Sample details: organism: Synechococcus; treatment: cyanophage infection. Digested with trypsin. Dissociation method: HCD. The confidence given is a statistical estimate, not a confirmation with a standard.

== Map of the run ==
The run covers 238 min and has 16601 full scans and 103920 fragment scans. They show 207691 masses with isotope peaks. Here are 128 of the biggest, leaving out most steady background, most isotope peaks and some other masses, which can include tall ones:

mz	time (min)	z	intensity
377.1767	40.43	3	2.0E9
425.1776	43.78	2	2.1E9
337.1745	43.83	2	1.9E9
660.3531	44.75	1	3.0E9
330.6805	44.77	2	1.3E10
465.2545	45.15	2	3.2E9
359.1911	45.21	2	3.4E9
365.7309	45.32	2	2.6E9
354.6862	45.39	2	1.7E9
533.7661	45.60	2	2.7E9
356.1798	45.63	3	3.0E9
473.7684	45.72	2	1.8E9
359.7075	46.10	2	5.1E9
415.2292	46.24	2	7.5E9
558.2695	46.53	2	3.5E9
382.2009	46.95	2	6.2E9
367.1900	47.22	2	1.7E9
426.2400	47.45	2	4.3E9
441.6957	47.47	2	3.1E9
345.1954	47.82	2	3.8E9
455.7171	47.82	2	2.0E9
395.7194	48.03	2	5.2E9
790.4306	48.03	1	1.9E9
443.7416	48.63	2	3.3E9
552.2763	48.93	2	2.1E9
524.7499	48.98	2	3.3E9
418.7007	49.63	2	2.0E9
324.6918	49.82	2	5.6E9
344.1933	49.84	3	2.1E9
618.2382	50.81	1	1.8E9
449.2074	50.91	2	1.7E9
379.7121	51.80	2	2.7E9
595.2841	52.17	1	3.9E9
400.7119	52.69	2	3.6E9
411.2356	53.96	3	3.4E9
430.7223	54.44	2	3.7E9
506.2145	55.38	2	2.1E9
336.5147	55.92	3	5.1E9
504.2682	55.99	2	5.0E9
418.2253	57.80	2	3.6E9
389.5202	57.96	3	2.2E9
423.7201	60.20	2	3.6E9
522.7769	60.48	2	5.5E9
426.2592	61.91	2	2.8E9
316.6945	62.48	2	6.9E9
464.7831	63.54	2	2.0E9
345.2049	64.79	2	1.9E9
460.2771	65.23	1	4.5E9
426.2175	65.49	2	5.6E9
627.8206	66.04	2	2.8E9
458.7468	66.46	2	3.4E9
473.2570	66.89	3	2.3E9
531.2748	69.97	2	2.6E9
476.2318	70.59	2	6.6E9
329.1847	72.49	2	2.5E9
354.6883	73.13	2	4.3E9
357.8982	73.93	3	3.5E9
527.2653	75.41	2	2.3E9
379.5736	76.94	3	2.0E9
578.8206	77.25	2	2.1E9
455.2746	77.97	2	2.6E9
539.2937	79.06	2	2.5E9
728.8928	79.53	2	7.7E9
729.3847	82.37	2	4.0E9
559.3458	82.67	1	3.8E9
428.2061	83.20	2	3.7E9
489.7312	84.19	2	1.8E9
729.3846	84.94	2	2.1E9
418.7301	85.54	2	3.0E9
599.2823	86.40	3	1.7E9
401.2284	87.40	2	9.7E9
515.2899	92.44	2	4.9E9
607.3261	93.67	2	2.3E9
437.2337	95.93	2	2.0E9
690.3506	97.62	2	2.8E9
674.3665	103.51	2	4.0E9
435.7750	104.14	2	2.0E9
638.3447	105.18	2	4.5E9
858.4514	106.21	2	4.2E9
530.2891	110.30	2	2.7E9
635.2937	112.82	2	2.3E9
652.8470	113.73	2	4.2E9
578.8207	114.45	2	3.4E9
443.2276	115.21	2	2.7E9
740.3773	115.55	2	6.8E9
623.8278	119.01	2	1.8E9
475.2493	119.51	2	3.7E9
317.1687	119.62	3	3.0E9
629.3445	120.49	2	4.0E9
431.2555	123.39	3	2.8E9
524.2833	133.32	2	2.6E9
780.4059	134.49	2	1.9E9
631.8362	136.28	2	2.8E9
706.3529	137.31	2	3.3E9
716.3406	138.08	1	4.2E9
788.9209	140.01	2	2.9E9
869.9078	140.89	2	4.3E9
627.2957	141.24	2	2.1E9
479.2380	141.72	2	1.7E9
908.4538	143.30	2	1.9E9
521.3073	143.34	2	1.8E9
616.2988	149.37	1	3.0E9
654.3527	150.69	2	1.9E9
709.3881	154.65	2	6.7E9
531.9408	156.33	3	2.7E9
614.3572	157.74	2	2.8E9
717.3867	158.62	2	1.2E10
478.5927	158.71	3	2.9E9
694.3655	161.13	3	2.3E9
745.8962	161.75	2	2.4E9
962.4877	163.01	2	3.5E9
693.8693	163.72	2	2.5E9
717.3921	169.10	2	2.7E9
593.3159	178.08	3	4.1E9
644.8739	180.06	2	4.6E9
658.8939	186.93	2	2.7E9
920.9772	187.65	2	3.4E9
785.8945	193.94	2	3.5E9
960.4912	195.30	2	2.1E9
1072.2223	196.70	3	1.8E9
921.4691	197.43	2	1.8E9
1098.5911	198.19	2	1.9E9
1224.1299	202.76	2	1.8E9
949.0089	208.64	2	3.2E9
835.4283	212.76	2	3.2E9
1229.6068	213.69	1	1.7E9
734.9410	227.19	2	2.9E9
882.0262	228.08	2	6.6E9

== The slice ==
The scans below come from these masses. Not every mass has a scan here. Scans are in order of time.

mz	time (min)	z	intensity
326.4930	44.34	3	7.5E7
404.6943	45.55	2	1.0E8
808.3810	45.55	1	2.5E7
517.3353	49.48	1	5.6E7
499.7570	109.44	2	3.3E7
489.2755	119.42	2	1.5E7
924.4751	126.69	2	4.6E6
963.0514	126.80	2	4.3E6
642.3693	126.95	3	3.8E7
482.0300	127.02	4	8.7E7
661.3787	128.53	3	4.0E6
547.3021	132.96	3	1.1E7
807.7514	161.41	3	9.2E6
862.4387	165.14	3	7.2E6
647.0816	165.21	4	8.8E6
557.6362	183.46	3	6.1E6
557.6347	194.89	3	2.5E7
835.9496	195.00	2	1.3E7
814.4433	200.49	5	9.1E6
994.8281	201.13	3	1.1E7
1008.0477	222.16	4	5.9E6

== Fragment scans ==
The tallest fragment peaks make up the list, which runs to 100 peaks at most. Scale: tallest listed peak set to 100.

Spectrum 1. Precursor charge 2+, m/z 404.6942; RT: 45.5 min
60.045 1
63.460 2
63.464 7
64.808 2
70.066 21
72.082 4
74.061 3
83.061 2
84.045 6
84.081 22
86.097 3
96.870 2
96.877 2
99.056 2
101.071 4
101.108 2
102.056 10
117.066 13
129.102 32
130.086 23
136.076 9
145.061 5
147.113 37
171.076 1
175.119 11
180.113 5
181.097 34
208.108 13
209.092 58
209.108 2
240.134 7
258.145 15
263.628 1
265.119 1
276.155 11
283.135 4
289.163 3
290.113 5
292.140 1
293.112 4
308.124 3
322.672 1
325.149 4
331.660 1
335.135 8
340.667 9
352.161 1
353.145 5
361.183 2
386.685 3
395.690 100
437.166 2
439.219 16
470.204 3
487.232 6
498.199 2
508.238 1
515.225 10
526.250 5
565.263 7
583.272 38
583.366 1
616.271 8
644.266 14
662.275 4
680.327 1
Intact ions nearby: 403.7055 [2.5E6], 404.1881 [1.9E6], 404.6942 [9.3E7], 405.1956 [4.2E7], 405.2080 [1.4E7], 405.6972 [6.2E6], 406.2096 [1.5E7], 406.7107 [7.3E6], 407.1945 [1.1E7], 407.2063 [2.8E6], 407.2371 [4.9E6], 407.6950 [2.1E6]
Possible identities:
1) QPGSYEK (0.99)
Assignments: 395.69 [precursor-H2O^2+] | 209.09 [b2-NH3] | 583.27 [y5] | 147.11 [y1] | 129.10 [y1-H2O] | 130.09 [y1-NH3] | 84.08 [K-NH3 immonium] | 70.07 [P immonium] | 439.22 [y3] | 258.15 [y2-H2O] | 644.27 [b6-H2O] | 117.07 [int(GS-CO)] | 208.11 [b2-H2O] | 276.16 [y2] | 102.06 [E immonium] | 515.23 [b5-H2O] | 340.67 [y6^2+] | 136.08 [Y immonium] | 565.26 [y5-H2O] | 84.05 [E-H2O immonium] | 526.25 [y4] | 353.15 [b4-NH3] | 290.11 [int(GSY-H2O)] | 145.06 [int(GS)] | 662.28 [b6] | 293.11 [int(YE)] | 101.07 [a1] | 308.12 [int(GSY)] | 101.11 [K immonium] | 437.17 [int(GSYE)] | 352.16 [b4-H2O] | 60.05 [S immonium] | 331.66 [y6-H2O^2+] | 292.14 [y5^2+] | 680.33 [y6] | 263.63 [y4^2+] | 508.24 [y4-H2O] | 265.12 [int(YE-CO)]

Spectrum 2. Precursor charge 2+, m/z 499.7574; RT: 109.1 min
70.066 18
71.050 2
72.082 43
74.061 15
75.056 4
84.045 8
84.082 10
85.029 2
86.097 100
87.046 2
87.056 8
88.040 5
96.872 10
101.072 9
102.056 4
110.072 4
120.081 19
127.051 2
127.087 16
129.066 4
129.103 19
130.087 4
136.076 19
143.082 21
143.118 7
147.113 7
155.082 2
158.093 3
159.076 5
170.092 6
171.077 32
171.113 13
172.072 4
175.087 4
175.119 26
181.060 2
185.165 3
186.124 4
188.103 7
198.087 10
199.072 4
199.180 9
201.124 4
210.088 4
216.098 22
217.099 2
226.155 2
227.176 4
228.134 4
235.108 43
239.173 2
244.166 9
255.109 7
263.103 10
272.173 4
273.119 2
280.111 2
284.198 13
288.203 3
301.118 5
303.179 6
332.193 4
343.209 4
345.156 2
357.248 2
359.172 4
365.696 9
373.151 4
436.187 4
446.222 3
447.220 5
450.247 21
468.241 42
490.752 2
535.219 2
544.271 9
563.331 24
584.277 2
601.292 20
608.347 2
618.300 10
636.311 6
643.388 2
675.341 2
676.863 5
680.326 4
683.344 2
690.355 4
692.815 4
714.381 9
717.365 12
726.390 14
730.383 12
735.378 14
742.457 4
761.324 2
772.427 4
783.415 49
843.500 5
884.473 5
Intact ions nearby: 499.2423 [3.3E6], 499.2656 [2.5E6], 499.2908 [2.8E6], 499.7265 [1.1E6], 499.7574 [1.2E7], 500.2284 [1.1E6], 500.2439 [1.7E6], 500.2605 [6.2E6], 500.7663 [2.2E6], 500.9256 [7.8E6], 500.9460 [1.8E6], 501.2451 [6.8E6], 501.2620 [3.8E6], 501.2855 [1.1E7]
Possible identities: none found

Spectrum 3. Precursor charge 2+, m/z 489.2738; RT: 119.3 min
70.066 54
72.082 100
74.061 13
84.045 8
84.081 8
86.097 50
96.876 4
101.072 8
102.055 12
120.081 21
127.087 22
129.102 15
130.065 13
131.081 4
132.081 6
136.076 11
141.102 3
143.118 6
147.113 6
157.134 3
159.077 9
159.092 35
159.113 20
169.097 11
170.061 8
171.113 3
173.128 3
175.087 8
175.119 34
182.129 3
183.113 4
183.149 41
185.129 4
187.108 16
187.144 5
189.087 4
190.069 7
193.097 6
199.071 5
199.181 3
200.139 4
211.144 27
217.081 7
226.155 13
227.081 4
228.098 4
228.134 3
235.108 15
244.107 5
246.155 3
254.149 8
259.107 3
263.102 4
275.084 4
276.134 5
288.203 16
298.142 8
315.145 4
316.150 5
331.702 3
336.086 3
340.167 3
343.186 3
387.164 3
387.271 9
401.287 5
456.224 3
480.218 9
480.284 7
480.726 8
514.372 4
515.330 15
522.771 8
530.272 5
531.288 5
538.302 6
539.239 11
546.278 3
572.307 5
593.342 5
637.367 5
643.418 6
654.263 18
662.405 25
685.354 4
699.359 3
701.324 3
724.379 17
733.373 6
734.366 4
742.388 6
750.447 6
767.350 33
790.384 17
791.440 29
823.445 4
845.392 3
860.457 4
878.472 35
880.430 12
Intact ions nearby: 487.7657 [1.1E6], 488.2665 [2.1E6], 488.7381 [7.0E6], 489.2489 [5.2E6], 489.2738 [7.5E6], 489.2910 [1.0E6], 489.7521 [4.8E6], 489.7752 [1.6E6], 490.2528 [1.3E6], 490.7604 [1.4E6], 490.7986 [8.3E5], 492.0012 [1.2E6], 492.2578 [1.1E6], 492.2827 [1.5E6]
Possible identities:
1) VSEFQVLR (0.99)
Assignments: 72.08 [V immonium] | 86.10 [L/I immonium] | 878.47 [y7] | 175.12 [y1] | 791.44 [y6] | 120.08 [F immonium] | 159.11 [a2] | 187.11 [b2] | 288.20 [y2] | 515.33 [y4] | 102.06 [E immonium] | 169.10 [b2-H2O] | 387.27 [y3] | 101.07 [Q immonium] | 84.05 [E-H2O immonium] | 298.14 [b3-H2O] | 316.15 [b3] | 860.46 [y7-H2O] | 331.70 [y5^2+]

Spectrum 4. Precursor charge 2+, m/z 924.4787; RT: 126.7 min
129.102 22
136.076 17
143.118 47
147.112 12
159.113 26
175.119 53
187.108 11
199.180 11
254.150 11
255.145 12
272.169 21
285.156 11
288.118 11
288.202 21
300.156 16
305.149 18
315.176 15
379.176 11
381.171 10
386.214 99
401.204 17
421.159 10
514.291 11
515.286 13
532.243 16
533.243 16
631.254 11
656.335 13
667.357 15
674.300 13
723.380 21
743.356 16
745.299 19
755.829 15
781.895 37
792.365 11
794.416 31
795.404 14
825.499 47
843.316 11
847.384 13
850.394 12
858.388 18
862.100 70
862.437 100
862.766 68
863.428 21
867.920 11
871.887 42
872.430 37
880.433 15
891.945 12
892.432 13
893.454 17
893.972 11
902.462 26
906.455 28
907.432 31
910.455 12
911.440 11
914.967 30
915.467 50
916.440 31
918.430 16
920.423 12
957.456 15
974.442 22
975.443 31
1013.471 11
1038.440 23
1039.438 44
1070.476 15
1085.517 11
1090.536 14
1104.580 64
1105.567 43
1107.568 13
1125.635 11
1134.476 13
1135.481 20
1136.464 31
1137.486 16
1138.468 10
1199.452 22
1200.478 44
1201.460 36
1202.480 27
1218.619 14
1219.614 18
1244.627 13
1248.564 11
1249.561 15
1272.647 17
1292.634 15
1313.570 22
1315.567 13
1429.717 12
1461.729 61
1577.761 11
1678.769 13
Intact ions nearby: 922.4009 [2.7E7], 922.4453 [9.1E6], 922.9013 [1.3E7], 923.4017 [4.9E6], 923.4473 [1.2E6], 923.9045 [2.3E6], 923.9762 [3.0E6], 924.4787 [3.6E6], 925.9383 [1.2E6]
Possible identities:
1) LREAGLSSIQSGFDNPR picked at isotope +1 (0.80)
Assignments: 386.21 [y3] | 1461.73 [b14] | 175.12 [y1] | 915.47 [precursor-NH3^2+] | 914.97 [precursor-H2O^2+] | 272.17 [y2] | 920.42 [y8] | 255.15 [y2-NH3] | 1577.76 [y15] | 792.37 [y7]

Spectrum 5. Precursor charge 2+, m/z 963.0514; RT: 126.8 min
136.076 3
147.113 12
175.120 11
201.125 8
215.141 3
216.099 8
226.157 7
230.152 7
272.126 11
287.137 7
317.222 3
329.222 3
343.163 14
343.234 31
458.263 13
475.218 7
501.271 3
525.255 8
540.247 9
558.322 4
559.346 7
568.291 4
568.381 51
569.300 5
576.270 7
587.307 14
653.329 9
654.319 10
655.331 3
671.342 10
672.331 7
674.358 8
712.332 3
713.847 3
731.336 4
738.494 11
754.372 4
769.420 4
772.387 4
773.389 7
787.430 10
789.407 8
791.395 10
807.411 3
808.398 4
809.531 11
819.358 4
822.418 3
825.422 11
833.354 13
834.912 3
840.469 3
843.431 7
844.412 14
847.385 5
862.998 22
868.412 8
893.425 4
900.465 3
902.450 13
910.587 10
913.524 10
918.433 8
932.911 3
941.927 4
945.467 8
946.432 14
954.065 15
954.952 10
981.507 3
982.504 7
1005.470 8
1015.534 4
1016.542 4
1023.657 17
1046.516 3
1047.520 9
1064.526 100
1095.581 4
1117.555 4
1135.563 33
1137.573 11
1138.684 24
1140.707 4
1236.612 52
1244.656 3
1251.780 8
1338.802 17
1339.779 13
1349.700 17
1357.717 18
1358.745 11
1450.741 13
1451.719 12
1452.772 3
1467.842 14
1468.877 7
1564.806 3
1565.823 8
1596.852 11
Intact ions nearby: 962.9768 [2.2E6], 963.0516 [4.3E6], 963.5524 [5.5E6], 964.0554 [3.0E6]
Possible identities:
1) VTKEESIDLTAGIPKPVK (0.99)
Assignments: 568.38 [y5] | 343.23 [y3] | 1138.68 [y11] | 863.00 [y16^2+] | 1357.72 [b13] | 1023.66 [y10] | 1338.80 [y13] | 954.07 [precursor-H2O^2+] | 1467.84 [y14] | 587.31 [b5] | 902.45 [b8] | 458.26 [b4] | 147.11 [y1] | 809.53 [y8] | 738.49 [y7] | 913.52 [y17^2+] | 787.43 [b7] | 910.59 [y9] | 201.13 [b2] | 1565.82 [b15-NH3] | 1251.78 [y12] | 569.30 [b5-H2O] | 1016.54 [b9 13C] | 1015.53 [b9] | 769.42 [b7-H2O] | 1244.66 [b12] | 840.47 [b16^2+] | 329.22 [b3]

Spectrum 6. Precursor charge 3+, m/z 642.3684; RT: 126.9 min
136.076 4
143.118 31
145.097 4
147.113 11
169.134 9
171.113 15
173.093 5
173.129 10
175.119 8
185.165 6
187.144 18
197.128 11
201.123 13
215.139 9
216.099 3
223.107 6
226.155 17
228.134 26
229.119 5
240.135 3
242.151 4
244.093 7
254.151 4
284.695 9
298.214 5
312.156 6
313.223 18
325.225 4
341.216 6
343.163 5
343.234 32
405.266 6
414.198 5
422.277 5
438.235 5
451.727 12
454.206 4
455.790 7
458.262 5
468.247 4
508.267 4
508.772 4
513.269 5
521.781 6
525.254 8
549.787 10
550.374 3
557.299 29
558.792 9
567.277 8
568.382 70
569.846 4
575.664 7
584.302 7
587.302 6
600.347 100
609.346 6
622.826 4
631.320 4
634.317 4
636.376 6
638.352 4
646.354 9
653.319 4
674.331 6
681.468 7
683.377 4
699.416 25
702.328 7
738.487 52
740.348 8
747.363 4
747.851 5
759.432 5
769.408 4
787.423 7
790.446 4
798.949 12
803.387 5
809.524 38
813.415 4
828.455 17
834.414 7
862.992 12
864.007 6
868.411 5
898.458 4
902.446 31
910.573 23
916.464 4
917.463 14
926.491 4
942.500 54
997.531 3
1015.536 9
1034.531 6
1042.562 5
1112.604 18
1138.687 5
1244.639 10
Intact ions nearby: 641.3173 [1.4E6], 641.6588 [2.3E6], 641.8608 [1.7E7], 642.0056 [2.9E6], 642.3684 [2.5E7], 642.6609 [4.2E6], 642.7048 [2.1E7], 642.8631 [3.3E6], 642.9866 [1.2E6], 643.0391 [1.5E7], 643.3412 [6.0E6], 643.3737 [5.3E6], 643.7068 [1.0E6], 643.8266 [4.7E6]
Same neutral mass as scan 5, at another charge and at about the same time. Recurring here: scan 5's y1, y3, y5, y7, y8, y9, y11 and y16^2+.
Possible identities:
1) VTKEESIDLTAGIPKPVK (0.99)
Assignments: 568.38 [y5] | 738.49 [y7] | 809.52 [y8] | 343.23 [y3] | 902.45 [b8] | 910.57 [y9] | 201.12 [b2] | 451.73 [b8^2+] | 798.95 [y15^2+] | 862.99 [y16^2+] | 147.11 [y1] | 173.13 [a2] | 1244.64 [b12] | 549.79 [b10-H2O^2+] | 284.70 [y5^2+] | 1015.54 [b9] | 558.79 [b10^2+] | 787.42 [b7] | 681.47 [y6] | 575.66 [y16^3+] | 455.79 [y9^2+] | 587.30 [b5] | 609.35 [y17^3+] | 674.33 [b6] | 405.27 [y8^2+] | 422.28 [int(PKPV)] | 1138.69 [y11] | 458.26 [b4] | 622.83 [b12^2+] | 769.41 [b7-H2O] | 508.77 [b9^2+ 13C] | 325.23 [y3-H2O] | 569.85 [y11^2+] | 508.27 [b9^2+] | 242.15 [int(AGI)] | 997.53 [b9-H2O]

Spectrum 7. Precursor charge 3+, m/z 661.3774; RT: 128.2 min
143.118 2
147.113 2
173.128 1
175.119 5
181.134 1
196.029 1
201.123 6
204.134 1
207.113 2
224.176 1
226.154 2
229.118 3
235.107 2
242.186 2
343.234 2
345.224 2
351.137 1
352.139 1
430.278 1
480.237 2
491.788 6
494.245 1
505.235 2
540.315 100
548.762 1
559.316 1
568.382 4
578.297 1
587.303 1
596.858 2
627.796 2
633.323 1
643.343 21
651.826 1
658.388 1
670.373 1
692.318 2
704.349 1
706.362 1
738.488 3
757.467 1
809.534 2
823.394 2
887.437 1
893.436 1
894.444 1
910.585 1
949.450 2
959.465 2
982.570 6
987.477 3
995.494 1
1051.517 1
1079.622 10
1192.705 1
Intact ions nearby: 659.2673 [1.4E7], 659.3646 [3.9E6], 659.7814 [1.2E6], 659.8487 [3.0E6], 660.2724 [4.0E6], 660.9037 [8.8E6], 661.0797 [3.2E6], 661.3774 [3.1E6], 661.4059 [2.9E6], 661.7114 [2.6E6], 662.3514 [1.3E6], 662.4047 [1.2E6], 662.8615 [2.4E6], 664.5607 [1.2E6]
Possible identities:
1) VTK(+57.02)EESIDLTAGIPKPVK (0.15)
2) VTKEESID(+57.02)LTAGIPKPVK (0.15)
Assignments, taking the likeliest candidate: 201.12 [b2] | 568.38 [y5] | 738.49 [y7] | 959.47 [b8] | 480.24 [b8^2+] | 147.11 [y1] | 343.23 [y3] | 578.30 [b10-H2O^2+] | 173.13 [a2] | 587.30 [b10^2+]

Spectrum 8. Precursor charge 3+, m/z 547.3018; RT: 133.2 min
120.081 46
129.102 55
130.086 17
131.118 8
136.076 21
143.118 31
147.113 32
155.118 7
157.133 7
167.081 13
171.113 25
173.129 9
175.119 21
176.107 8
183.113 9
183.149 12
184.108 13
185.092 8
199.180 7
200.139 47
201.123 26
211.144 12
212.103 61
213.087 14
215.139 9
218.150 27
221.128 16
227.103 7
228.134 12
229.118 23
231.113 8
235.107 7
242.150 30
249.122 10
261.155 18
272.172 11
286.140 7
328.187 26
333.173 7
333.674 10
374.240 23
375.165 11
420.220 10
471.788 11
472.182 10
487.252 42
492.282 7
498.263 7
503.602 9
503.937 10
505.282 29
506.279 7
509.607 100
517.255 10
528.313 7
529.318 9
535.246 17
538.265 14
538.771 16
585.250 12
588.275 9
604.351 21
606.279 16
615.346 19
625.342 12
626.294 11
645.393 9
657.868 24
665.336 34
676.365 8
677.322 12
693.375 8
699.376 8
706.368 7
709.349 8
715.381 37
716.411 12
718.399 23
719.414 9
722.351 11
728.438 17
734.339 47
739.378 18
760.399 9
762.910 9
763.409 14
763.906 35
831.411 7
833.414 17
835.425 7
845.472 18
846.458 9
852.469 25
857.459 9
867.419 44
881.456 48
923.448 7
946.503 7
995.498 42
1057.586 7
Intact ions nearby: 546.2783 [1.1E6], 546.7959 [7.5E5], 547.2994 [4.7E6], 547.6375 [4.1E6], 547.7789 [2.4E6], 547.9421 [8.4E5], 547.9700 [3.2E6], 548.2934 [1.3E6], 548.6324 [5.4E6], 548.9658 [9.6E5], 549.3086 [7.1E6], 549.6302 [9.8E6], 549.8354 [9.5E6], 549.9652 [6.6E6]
Possible identities: no confident match

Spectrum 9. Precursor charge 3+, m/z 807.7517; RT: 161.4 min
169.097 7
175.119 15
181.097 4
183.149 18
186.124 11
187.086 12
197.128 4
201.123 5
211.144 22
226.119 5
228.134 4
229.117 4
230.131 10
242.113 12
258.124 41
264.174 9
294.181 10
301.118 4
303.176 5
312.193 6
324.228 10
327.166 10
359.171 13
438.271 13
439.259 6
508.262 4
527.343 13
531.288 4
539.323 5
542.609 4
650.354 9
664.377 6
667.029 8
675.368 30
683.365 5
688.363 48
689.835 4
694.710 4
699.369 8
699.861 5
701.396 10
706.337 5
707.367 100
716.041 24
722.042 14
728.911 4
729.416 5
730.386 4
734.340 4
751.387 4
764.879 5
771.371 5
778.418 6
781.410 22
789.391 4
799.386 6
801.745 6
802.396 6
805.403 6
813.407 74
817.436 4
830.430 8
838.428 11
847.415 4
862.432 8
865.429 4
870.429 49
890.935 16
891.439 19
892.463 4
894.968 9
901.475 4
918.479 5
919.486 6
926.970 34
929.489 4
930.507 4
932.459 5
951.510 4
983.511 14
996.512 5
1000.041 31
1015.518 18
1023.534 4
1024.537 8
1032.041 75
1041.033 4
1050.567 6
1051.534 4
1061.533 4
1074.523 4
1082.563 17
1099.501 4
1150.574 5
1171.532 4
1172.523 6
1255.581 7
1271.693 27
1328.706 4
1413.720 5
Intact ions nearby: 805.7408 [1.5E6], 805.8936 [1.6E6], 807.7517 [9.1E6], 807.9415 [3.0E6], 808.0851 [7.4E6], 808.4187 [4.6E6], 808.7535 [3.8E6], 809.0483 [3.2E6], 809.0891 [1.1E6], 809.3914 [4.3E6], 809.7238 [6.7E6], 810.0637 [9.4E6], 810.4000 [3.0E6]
Possible identities:
1) AWTPLLNPDPSQGAM(+15.99)AIDRPVR (0.99)
Assignments: 707.37 [y13^2+] | 1032.04 [y19^2+] | 813.41 [y15^2+] | 870.43 [y16^2+] | 688.36 [y19^3+] | 258.12 [b2] | 926.97 [y17^2+] | 1000.04 [y19-CH4SO^2+] | 675.37 [y13-CH4SO^2+] | 781.41 [y15-CH4SO^2+] | 211.14 [int(PL)] | 183.15 [int(PL-CO)] | 1082.56 [y20^2+] | 175.12 [y1] | 722.04 [y20^3+] | 983.51 [y18^2+] | 438.27 [int(PLLN)] | 359.17 [b3] | 527.34 [y4] | 186.12 [y3^2+] | 838.43 [y16-CH4SO^2+] | 230.13 [a2] | 324.23 [int(PLL)] | 294.18 [int(TPL-H2O)] | 650.35 [int(PLLNPD)] | 264.17 [y4^2+] | 894.97 [y17-CH4SO^2+] | 1050.57 [y20-CH4SO^2+] | 312.19 [int(TPL)] | 801.75 [precursor-H2O^3+] | 664.38 [b6-H2O] | 778.42 [b7-H2O] | 1413.72 [y13] | 764.88 [y14^2+] | 201.12 [int(ID-CO)] | 1023.53 [y19-NH3^2+] | 229.12 [int(ID)] | 1074.52 [b20^2+] | 197.13 [int(PV)] | 228.13 [int(LN)] | 951.51 [y18-CH4SO^2+]

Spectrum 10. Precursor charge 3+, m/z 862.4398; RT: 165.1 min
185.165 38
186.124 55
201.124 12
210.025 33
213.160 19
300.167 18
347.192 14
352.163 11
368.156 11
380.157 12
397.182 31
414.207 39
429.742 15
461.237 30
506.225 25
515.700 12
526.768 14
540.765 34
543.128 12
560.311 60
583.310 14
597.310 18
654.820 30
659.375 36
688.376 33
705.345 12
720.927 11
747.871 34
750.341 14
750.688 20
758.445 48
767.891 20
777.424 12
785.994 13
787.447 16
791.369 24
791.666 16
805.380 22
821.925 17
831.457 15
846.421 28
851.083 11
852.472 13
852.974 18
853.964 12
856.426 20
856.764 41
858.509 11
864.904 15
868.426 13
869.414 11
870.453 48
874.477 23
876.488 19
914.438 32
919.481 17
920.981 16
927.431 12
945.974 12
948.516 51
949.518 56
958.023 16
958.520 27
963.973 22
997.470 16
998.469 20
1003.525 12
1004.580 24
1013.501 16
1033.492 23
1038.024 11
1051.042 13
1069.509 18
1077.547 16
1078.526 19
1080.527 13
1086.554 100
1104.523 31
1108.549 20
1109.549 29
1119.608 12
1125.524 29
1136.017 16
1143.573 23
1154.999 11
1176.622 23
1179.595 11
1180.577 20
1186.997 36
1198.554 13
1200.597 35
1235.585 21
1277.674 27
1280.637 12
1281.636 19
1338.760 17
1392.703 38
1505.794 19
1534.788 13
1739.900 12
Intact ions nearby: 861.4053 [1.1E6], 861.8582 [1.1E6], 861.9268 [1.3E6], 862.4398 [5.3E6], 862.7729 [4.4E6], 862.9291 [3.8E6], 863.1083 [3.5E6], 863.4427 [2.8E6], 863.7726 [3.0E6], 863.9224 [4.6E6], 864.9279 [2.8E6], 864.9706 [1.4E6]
Possible identities:
1) GKNNPSFTPHLDTGDFVVVVNAEK (0.99)
Assignments: 1086.55 [y20^2+] | 560.31 [y5] | 186.12 [b2] | 758.45 [y7] | 870.45 [y16^2+] | 856.76 [precursor-NH3^3+] | 414.21 [b4] | 1392.70 [y13] | 659.38 [y6] | 1200.60 [y22^2+] | 540.77 [b10^2+] | 914.44 [b17^2+] | 397.18 [b4-NH3] | 461.24 [y4] | 654.82 [b12^2+] | 846.42 [b8] | 1277.67 [y12] | 791.37 [b15^2+] | 1004.58 [y9] | 1176.62 [y11] | 1143.57 [y21^2+] | 963.97 [b18^2+] | 856.43 [precursor-H2O^3+] | 1505.79 [y14] | 300.17 [b3] | 597.31 [b11^2+] | 821.93 [y15^2+] | 920.98 [y17^2+] | 1013.50 [b19^2+] | 1077.55 [y20-H2O^2+] | 864.90 [b16^2+] | 347.19 [y3] | 1080.53 [b10] | 705.35 [b13^2+] | 1119.61 [y10] | 1739.90 [y16] | 1038.02 [y19^2+]

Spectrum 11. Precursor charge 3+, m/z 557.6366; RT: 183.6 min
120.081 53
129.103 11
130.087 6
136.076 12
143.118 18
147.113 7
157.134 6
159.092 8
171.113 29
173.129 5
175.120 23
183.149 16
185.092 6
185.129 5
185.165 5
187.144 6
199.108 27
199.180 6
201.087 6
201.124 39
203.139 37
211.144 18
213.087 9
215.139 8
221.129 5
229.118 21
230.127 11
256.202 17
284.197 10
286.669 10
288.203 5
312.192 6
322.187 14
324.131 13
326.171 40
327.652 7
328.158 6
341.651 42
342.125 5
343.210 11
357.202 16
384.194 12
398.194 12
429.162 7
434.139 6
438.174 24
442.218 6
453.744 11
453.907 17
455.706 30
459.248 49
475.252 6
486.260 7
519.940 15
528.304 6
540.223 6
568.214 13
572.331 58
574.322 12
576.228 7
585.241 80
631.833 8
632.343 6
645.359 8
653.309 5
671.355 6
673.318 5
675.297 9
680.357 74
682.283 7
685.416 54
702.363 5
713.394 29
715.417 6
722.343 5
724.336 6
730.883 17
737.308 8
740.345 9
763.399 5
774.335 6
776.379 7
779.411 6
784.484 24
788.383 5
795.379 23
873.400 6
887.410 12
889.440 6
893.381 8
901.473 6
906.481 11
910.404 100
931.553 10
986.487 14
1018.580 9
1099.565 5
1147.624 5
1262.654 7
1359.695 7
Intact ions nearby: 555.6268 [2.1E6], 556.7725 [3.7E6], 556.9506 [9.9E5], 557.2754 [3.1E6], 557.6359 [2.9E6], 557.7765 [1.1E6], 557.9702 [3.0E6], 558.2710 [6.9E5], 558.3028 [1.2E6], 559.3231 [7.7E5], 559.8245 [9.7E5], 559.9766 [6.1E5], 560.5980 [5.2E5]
Possible identities:
1) IPTPDESFVIIHFR (0.99)
Assignments: 680.36 [y11^2+] | 572.33 [y4] | 685.42 [y5] | 120.08 [F immonium] | 459.25 [y3] | 784.48 [y6] | 175.12 [y1] | 211.14 [b2] | 730.88 [y12^2+] | 453.91 [y11^3+] | 183.15 [a2] | 519.94 [y13^3+] | 322.19 [y2] | 986.49 [b9] | 574.32 [y9^2+] | 887.41 [b8] | 343.21 [y5^2+] | 230.13 [y3^2+] | 931.55 [y7] | 284.20 [a3] | 286.67 [y4^2+] | 1018.58 [y8] | 740.35 [b7] | 675.30 [int(PDESFV)] | 631.83 [y10^2+] | 429.16 [int(PDES)] | 576.23 [int(PDESF)] | 1359.70 [y11] | 1262.65 [y10] | 312.19 [b3] | 442.22 [y3-NH3] | 779.41 [y13^2+] | 671.36 [y11-H2O^2+] | 1099.57 [b10] | 1147.62 [y9] | 722.34 [b7-H2O] | 653.31 [b6]

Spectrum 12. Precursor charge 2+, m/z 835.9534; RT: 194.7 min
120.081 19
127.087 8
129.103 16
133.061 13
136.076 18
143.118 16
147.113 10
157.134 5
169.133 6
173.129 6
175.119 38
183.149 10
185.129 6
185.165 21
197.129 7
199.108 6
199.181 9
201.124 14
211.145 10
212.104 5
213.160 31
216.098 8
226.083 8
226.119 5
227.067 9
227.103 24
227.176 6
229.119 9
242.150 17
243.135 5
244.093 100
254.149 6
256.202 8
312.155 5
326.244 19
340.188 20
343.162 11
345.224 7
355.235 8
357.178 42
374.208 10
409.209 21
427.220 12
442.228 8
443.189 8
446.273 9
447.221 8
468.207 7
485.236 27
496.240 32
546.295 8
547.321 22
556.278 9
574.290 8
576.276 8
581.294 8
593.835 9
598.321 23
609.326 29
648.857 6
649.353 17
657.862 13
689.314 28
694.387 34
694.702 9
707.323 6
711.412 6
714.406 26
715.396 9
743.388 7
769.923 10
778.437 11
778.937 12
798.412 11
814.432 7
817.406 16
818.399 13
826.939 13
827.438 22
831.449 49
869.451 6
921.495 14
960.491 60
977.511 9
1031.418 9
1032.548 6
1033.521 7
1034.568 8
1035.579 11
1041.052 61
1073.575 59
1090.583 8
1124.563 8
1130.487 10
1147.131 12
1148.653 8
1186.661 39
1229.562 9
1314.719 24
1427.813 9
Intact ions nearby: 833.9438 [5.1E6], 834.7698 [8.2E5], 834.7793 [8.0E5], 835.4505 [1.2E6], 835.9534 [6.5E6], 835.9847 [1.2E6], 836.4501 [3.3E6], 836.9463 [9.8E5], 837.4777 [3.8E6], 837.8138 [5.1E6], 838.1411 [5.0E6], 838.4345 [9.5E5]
Possible identities:
1) DQLQLLEHFTTAVR (0.90)
Assignments: 244.09 [b2] | 960.49 [y8] | 1073.58 [y9] | 831.45 [y7] | 357.18 [b3] | 1186.66 [y10] | 175.12 [y1] | 694.39 [y6] | 485.24 [b4] | 714.41 [y12^2+] | 1314.72 [y11] | 598.32 [b5] | 827.44 [precursor-NH3^2+] | 547.32 [y5] | 120.08 [F immonium] | 242.15 [int(QL)] | 649.35 [y11-NH3^2+] | 657.86 [y11^2+] | 826.94 [precursor-H2O^2+] | 778.94 [y13^2+ 13C] | 778.44 [y13^2+] | 769.92 [y13-NH3^2+] | 593.84 [y10^2+] | 446.27 [y4] | 227.07 [b2-NH3] | 977.51 [b8] | 1427.81 [y12] | 199.18 [int(LL-CO)] | 355.24 [int(LQL)] | 581.29 [b5-NH3] | 226.08 [b2-H2O] | 216.10 [a2] | 468.21 [b4-NH3] | 345.22 [y3] | 711.41 [b6] | 648.86 [y11-H2O^2+] | 227.18 [int(LL)] | 243.14 [int(LE)]

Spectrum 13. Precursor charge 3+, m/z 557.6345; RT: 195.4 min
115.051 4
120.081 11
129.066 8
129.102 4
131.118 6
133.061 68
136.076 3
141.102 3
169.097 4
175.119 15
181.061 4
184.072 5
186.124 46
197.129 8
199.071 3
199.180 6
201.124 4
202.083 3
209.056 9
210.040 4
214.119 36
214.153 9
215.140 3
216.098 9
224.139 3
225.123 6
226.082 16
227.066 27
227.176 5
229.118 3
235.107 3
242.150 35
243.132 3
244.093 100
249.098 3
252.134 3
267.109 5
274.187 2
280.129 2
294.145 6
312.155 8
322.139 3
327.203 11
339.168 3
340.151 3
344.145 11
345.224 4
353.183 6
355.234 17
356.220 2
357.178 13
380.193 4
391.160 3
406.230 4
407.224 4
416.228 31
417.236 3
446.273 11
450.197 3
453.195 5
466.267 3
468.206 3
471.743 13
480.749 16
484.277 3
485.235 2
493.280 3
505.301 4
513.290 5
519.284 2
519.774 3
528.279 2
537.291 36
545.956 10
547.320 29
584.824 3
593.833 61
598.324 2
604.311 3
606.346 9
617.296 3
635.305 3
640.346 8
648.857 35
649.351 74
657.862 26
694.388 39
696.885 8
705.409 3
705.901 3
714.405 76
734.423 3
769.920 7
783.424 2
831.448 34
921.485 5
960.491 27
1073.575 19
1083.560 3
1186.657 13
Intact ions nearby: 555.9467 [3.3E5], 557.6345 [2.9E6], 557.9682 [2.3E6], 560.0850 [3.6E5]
Same neutral mass as scan 12, in a different charge state. Shared peaks include scan 12's y6, y7, y8, y9, y10, y10^2+, y11^2+ and y12^2+.
Possible identities:
1) DQLQLLEHFTTAVR (0.99)
Assignments: 244.09 [b2] | 714.41 [y12^2+] | 649.35 [y11-NH3^2+] | 593.83 [y10^2+] | 694.39 [y6] | 537.29 [y9^2+] | 242.15 [int(QL)] | 648.86 [y11-H2O^2+] | 831.45 [y7] | 416.23 [y7^2+] | 547.32 [y5] | 227.07 [b2-NH3] | 960.49 [y8] | 657.86 [y11^2+] | 1073.58 [y9] | 355.23 [int(LQL)] | 226.08 [b2-H2O] | 480.75 [y8^2+] | 175.12 [y1] | 1186.66 [y10] | 471.74 [y8-H2O^2+] | 357.18 [b3] | 446.27 [y4] | 120.08 [F immonium] | 216.10 [a2] | 214.15 [int(QL-CO)] | 769.92 [y13-NH3^2+] | 225.12 [int(LE-H2O)] | 199.18 [int(LL-CO)] | 227.18 [int(LL)] | 267.11 [int(EH)] | 380.19 [int(LEH)] | 345.22 [y3] | 407.22 [y7-H2O^2+] | 340.15 [b3-NH3] | 468.21 [b4-NH3] | 249.10 [int(EH-H2O)] | 243.13 [int(LE)] | 339.17 [b3-H2O] | 584.82 [y10-H2O^2+] | 215.14 [int(LE-CO)] | 484.28 [int(QLLE)] | 493.28 [int(LLEH)] | 604.31 [b10-H2O^2+] | 356.22 [int(LLE)] | 598.32 [b5] | 485.24 [b4] | 274.19 [y2]

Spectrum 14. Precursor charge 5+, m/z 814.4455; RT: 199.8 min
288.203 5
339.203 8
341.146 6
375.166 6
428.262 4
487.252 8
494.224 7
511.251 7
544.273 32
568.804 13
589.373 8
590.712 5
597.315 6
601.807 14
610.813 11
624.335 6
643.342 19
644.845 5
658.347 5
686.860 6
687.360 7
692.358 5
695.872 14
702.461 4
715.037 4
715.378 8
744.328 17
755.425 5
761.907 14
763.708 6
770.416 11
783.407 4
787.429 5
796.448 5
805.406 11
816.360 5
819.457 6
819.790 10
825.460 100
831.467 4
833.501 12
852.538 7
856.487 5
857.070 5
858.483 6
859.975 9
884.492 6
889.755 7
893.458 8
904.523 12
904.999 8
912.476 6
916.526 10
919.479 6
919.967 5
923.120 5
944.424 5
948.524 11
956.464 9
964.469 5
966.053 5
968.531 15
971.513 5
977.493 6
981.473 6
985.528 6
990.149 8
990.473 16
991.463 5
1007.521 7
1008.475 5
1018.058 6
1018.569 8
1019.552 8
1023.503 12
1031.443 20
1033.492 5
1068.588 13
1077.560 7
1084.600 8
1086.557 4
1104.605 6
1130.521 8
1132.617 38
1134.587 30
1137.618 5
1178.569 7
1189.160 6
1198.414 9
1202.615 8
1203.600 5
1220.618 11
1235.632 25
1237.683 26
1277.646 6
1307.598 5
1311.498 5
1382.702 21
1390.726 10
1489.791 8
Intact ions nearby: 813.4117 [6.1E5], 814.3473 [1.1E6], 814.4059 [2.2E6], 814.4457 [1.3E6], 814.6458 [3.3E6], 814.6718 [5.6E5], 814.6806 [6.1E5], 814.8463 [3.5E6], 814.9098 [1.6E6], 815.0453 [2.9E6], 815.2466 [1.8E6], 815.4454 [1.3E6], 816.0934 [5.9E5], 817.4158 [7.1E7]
Possible identities: not identified

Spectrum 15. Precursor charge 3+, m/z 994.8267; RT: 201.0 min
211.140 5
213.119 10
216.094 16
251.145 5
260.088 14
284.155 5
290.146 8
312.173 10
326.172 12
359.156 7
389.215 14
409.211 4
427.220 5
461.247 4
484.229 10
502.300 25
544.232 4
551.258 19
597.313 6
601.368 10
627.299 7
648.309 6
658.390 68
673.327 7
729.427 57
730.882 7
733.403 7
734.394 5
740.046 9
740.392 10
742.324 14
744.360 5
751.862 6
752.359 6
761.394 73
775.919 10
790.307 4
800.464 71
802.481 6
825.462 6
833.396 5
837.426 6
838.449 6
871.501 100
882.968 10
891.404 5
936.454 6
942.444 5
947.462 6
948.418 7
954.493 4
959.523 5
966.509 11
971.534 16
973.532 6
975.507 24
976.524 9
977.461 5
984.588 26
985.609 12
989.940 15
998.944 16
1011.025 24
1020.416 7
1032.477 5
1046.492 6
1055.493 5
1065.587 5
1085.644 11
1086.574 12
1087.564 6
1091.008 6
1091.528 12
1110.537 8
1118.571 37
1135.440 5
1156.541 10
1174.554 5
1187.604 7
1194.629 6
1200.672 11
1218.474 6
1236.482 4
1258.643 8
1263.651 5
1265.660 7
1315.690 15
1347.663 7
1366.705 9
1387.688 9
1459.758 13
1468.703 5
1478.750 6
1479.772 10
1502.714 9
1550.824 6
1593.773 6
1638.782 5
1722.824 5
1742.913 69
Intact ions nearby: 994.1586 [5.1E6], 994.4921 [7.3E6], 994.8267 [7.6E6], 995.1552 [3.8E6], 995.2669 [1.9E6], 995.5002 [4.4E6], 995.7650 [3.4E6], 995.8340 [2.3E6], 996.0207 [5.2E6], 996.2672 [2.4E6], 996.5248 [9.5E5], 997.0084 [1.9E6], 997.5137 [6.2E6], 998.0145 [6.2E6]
Possible identities:
1) LHGDQPLPIDTAEDYDDTLAAAGVIVDR picked at isotope +2 (0.99)
Assignments: 871.50 [y9] | 761.39 [b7] | 800.46 [y8] | 658.39 [y6] | 729.43 [y7] | 984.59 [y10] | 502.30 [y4] | 551.26 [b5] | 971.53 [b9] | 998.94 [b18^2+] | 1315.69 [y13] | 989.94 [b18-H2O^2+] | 389.22 [y3] | 326.17 [int(PID)] | 1200.67 [y12] | 1085.64 [y11] | 601.37 [y5] | 1502.71 [b14] | 1387.69 [b13] | 290.15 [y2] | 1110.54 [y21^2+] | 1258.64 [b12] | 1187.60 [b11] | 627.30 [int(PIDTAE)] | 733.40 [a7] | 948.42 [b17^2+] | 730.88 [y14-H2O^2+] | 648.31 [b6] | 752.36 [b14^2+ 13C] | 1478.75 [y14] | 1593.77 [y15] | 1091.01 [b20^2+] | 751.86 [b14^2+] | 427.22 [int(PIDT)] | 833.40 [b15^2+] | 1055.49 [b19^2+] | 1722.82 [y16]

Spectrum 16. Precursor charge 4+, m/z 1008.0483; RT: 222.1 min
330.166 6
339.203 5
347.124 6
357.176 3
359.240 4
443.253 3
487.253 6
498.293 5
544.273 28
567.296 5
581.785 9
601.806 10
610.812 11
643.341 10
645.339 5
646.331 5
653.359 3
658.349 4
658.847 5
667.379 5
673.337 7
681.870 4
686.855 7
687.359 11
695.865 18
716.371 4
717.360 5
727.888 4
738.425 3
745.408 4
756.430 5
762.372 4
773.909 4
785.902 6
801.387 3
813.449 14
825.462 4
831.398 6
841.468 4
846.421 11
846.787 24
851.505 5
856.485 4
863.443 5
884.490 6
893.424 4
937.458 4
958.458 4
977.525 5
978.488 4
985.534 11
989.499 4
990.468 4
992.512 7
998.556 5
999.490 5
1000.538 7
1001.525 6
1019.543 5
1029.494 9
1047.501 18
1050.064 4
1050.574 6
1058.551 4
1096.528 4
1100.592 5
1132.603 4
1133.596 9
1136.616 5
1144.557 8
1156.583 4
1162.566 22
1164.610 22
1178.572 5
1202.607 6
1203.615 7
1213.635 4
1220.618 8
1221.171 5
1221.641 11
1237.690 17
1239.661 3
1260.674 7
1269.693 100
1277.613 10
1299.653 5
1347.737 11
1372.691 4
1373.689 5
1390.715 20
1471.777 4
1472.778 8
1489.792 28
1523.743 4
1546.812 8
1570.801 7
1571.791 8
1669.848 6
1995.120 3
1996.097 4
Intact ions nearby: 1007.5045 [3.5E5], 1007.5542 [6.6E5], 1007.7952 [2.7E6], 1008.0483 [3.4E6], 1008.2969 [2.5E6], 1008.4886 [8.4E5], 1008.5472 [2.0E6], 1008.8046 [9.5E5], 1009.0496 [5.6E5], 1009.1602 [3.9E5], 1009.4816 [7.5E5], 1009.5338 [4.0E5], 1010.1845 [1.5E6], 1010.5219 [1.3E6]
Possible identities:
1) VLN(+0.98)GLKETYNSLGVPIGATVQAIQAM(+15.99)KEVTAGLVGPDAGK picked at isotope +2 (0.90)
Assignments: 1269.69 [y26^2+] | 1489.79 [b14] | 544.27 [y6] | 846.79 [y26^3+] | 1164.61 [y24^2+] | 1390.72 [b13] | 695.87 [b13^2+] | 1237.69 [y26-CH4SO^2+] | 813.45 [y9] | 610.81 [b11^2+] | 687.36 [b13-NH3^2+] | 985.53 [y11] | 1347.74 [y28^2+] | 601.81 [b11-H2O^2+] | 643.34 [y7] | 1133.60 [b10] | 1220.62 [b11] | 1472.78 [b14-NH3] | 1203.62 [b11-H2O 13C] | 686.86 [b13-H2O^2+] | 1260.67 [y26-H2O^2+] | 1000.54 [y20^2+] | 330.17 [int(EVT)] | 487.25 [y5] | 1001.53 [b9-H2O] | 1669.85 [y17-H2O] | 1202.61 [b11-H2O] | 884.49 [y10] | 1050.57 [y21^2+ 13C] | 1100.59 [y22^2+] | 1221.17 [y25^2+] | 498.29 [b5] | 1019.54 [b9] | 339.20 [int(PIGA)] | 1373.69 [b13-NH3] | 756.43 [y8] | 567.30 [b10^2+] | 658.85 [b12-NH3^2+] | 1471.78 [b14-H2O] | 1372.69 [b13-H2O] | 1213.64 [y13] | 745.41 [b14^2+] | 1050.06 [y21^2+] | 841.47 [b16-H2O^2+] | 658.35 [b12-H2O^2+] | 856.49 [b8] | 738.43 [y8-H2O]

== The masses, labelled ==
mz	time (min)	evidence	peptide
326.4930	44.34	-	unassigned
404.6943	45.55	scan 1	QPGSYEK
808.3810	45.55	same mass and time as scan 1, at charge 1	QPGSYEK
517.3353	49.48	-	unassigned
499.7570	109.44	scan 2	unassigned
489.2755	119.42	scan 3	VSEFQVLR
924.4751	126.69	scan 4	LREAGLSSIQSGFDNPR picked at isotope +1 (uncertain)
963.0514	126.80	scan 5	VTKEESIDLTAGIPKPVK
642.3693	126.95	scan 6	VTKEESIDLTAGIPKPVK
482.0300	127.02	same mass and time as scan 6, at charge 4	VTKEESIDLTAGIPKPVK
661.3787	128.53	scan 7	VTK(+57.02)EESIDLTAGIPKPVK (only a guess)
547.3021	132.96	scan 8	unassigned
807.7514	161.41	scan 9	AWTPLLNPDPSQGAM(+15.99)AIDRPVR
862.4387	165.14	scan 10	GKNNPSFTPHLDTGDFVVVVNAEK
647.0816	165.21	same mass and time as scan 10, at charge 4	GKNNPSFTPHLDTGDFVVVVNAEK
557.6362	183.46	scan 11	IPTPDESFVIIHFR
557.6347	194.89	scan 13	DQLQLLEHFTTAVR
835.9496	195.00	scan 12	DQLQLLEHFTTAVR
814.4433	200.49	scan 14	unassigned
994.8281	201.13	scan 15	LHGDQPLPIDTAEDYDDTLAAAGVIVDR picked at isotope +2
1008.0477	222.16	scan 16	VLN(+0.98)GLKETYNSLGVPIGATVQAIQAM(+15.99)KEVTAGLVGPDAGK picked at isotope +2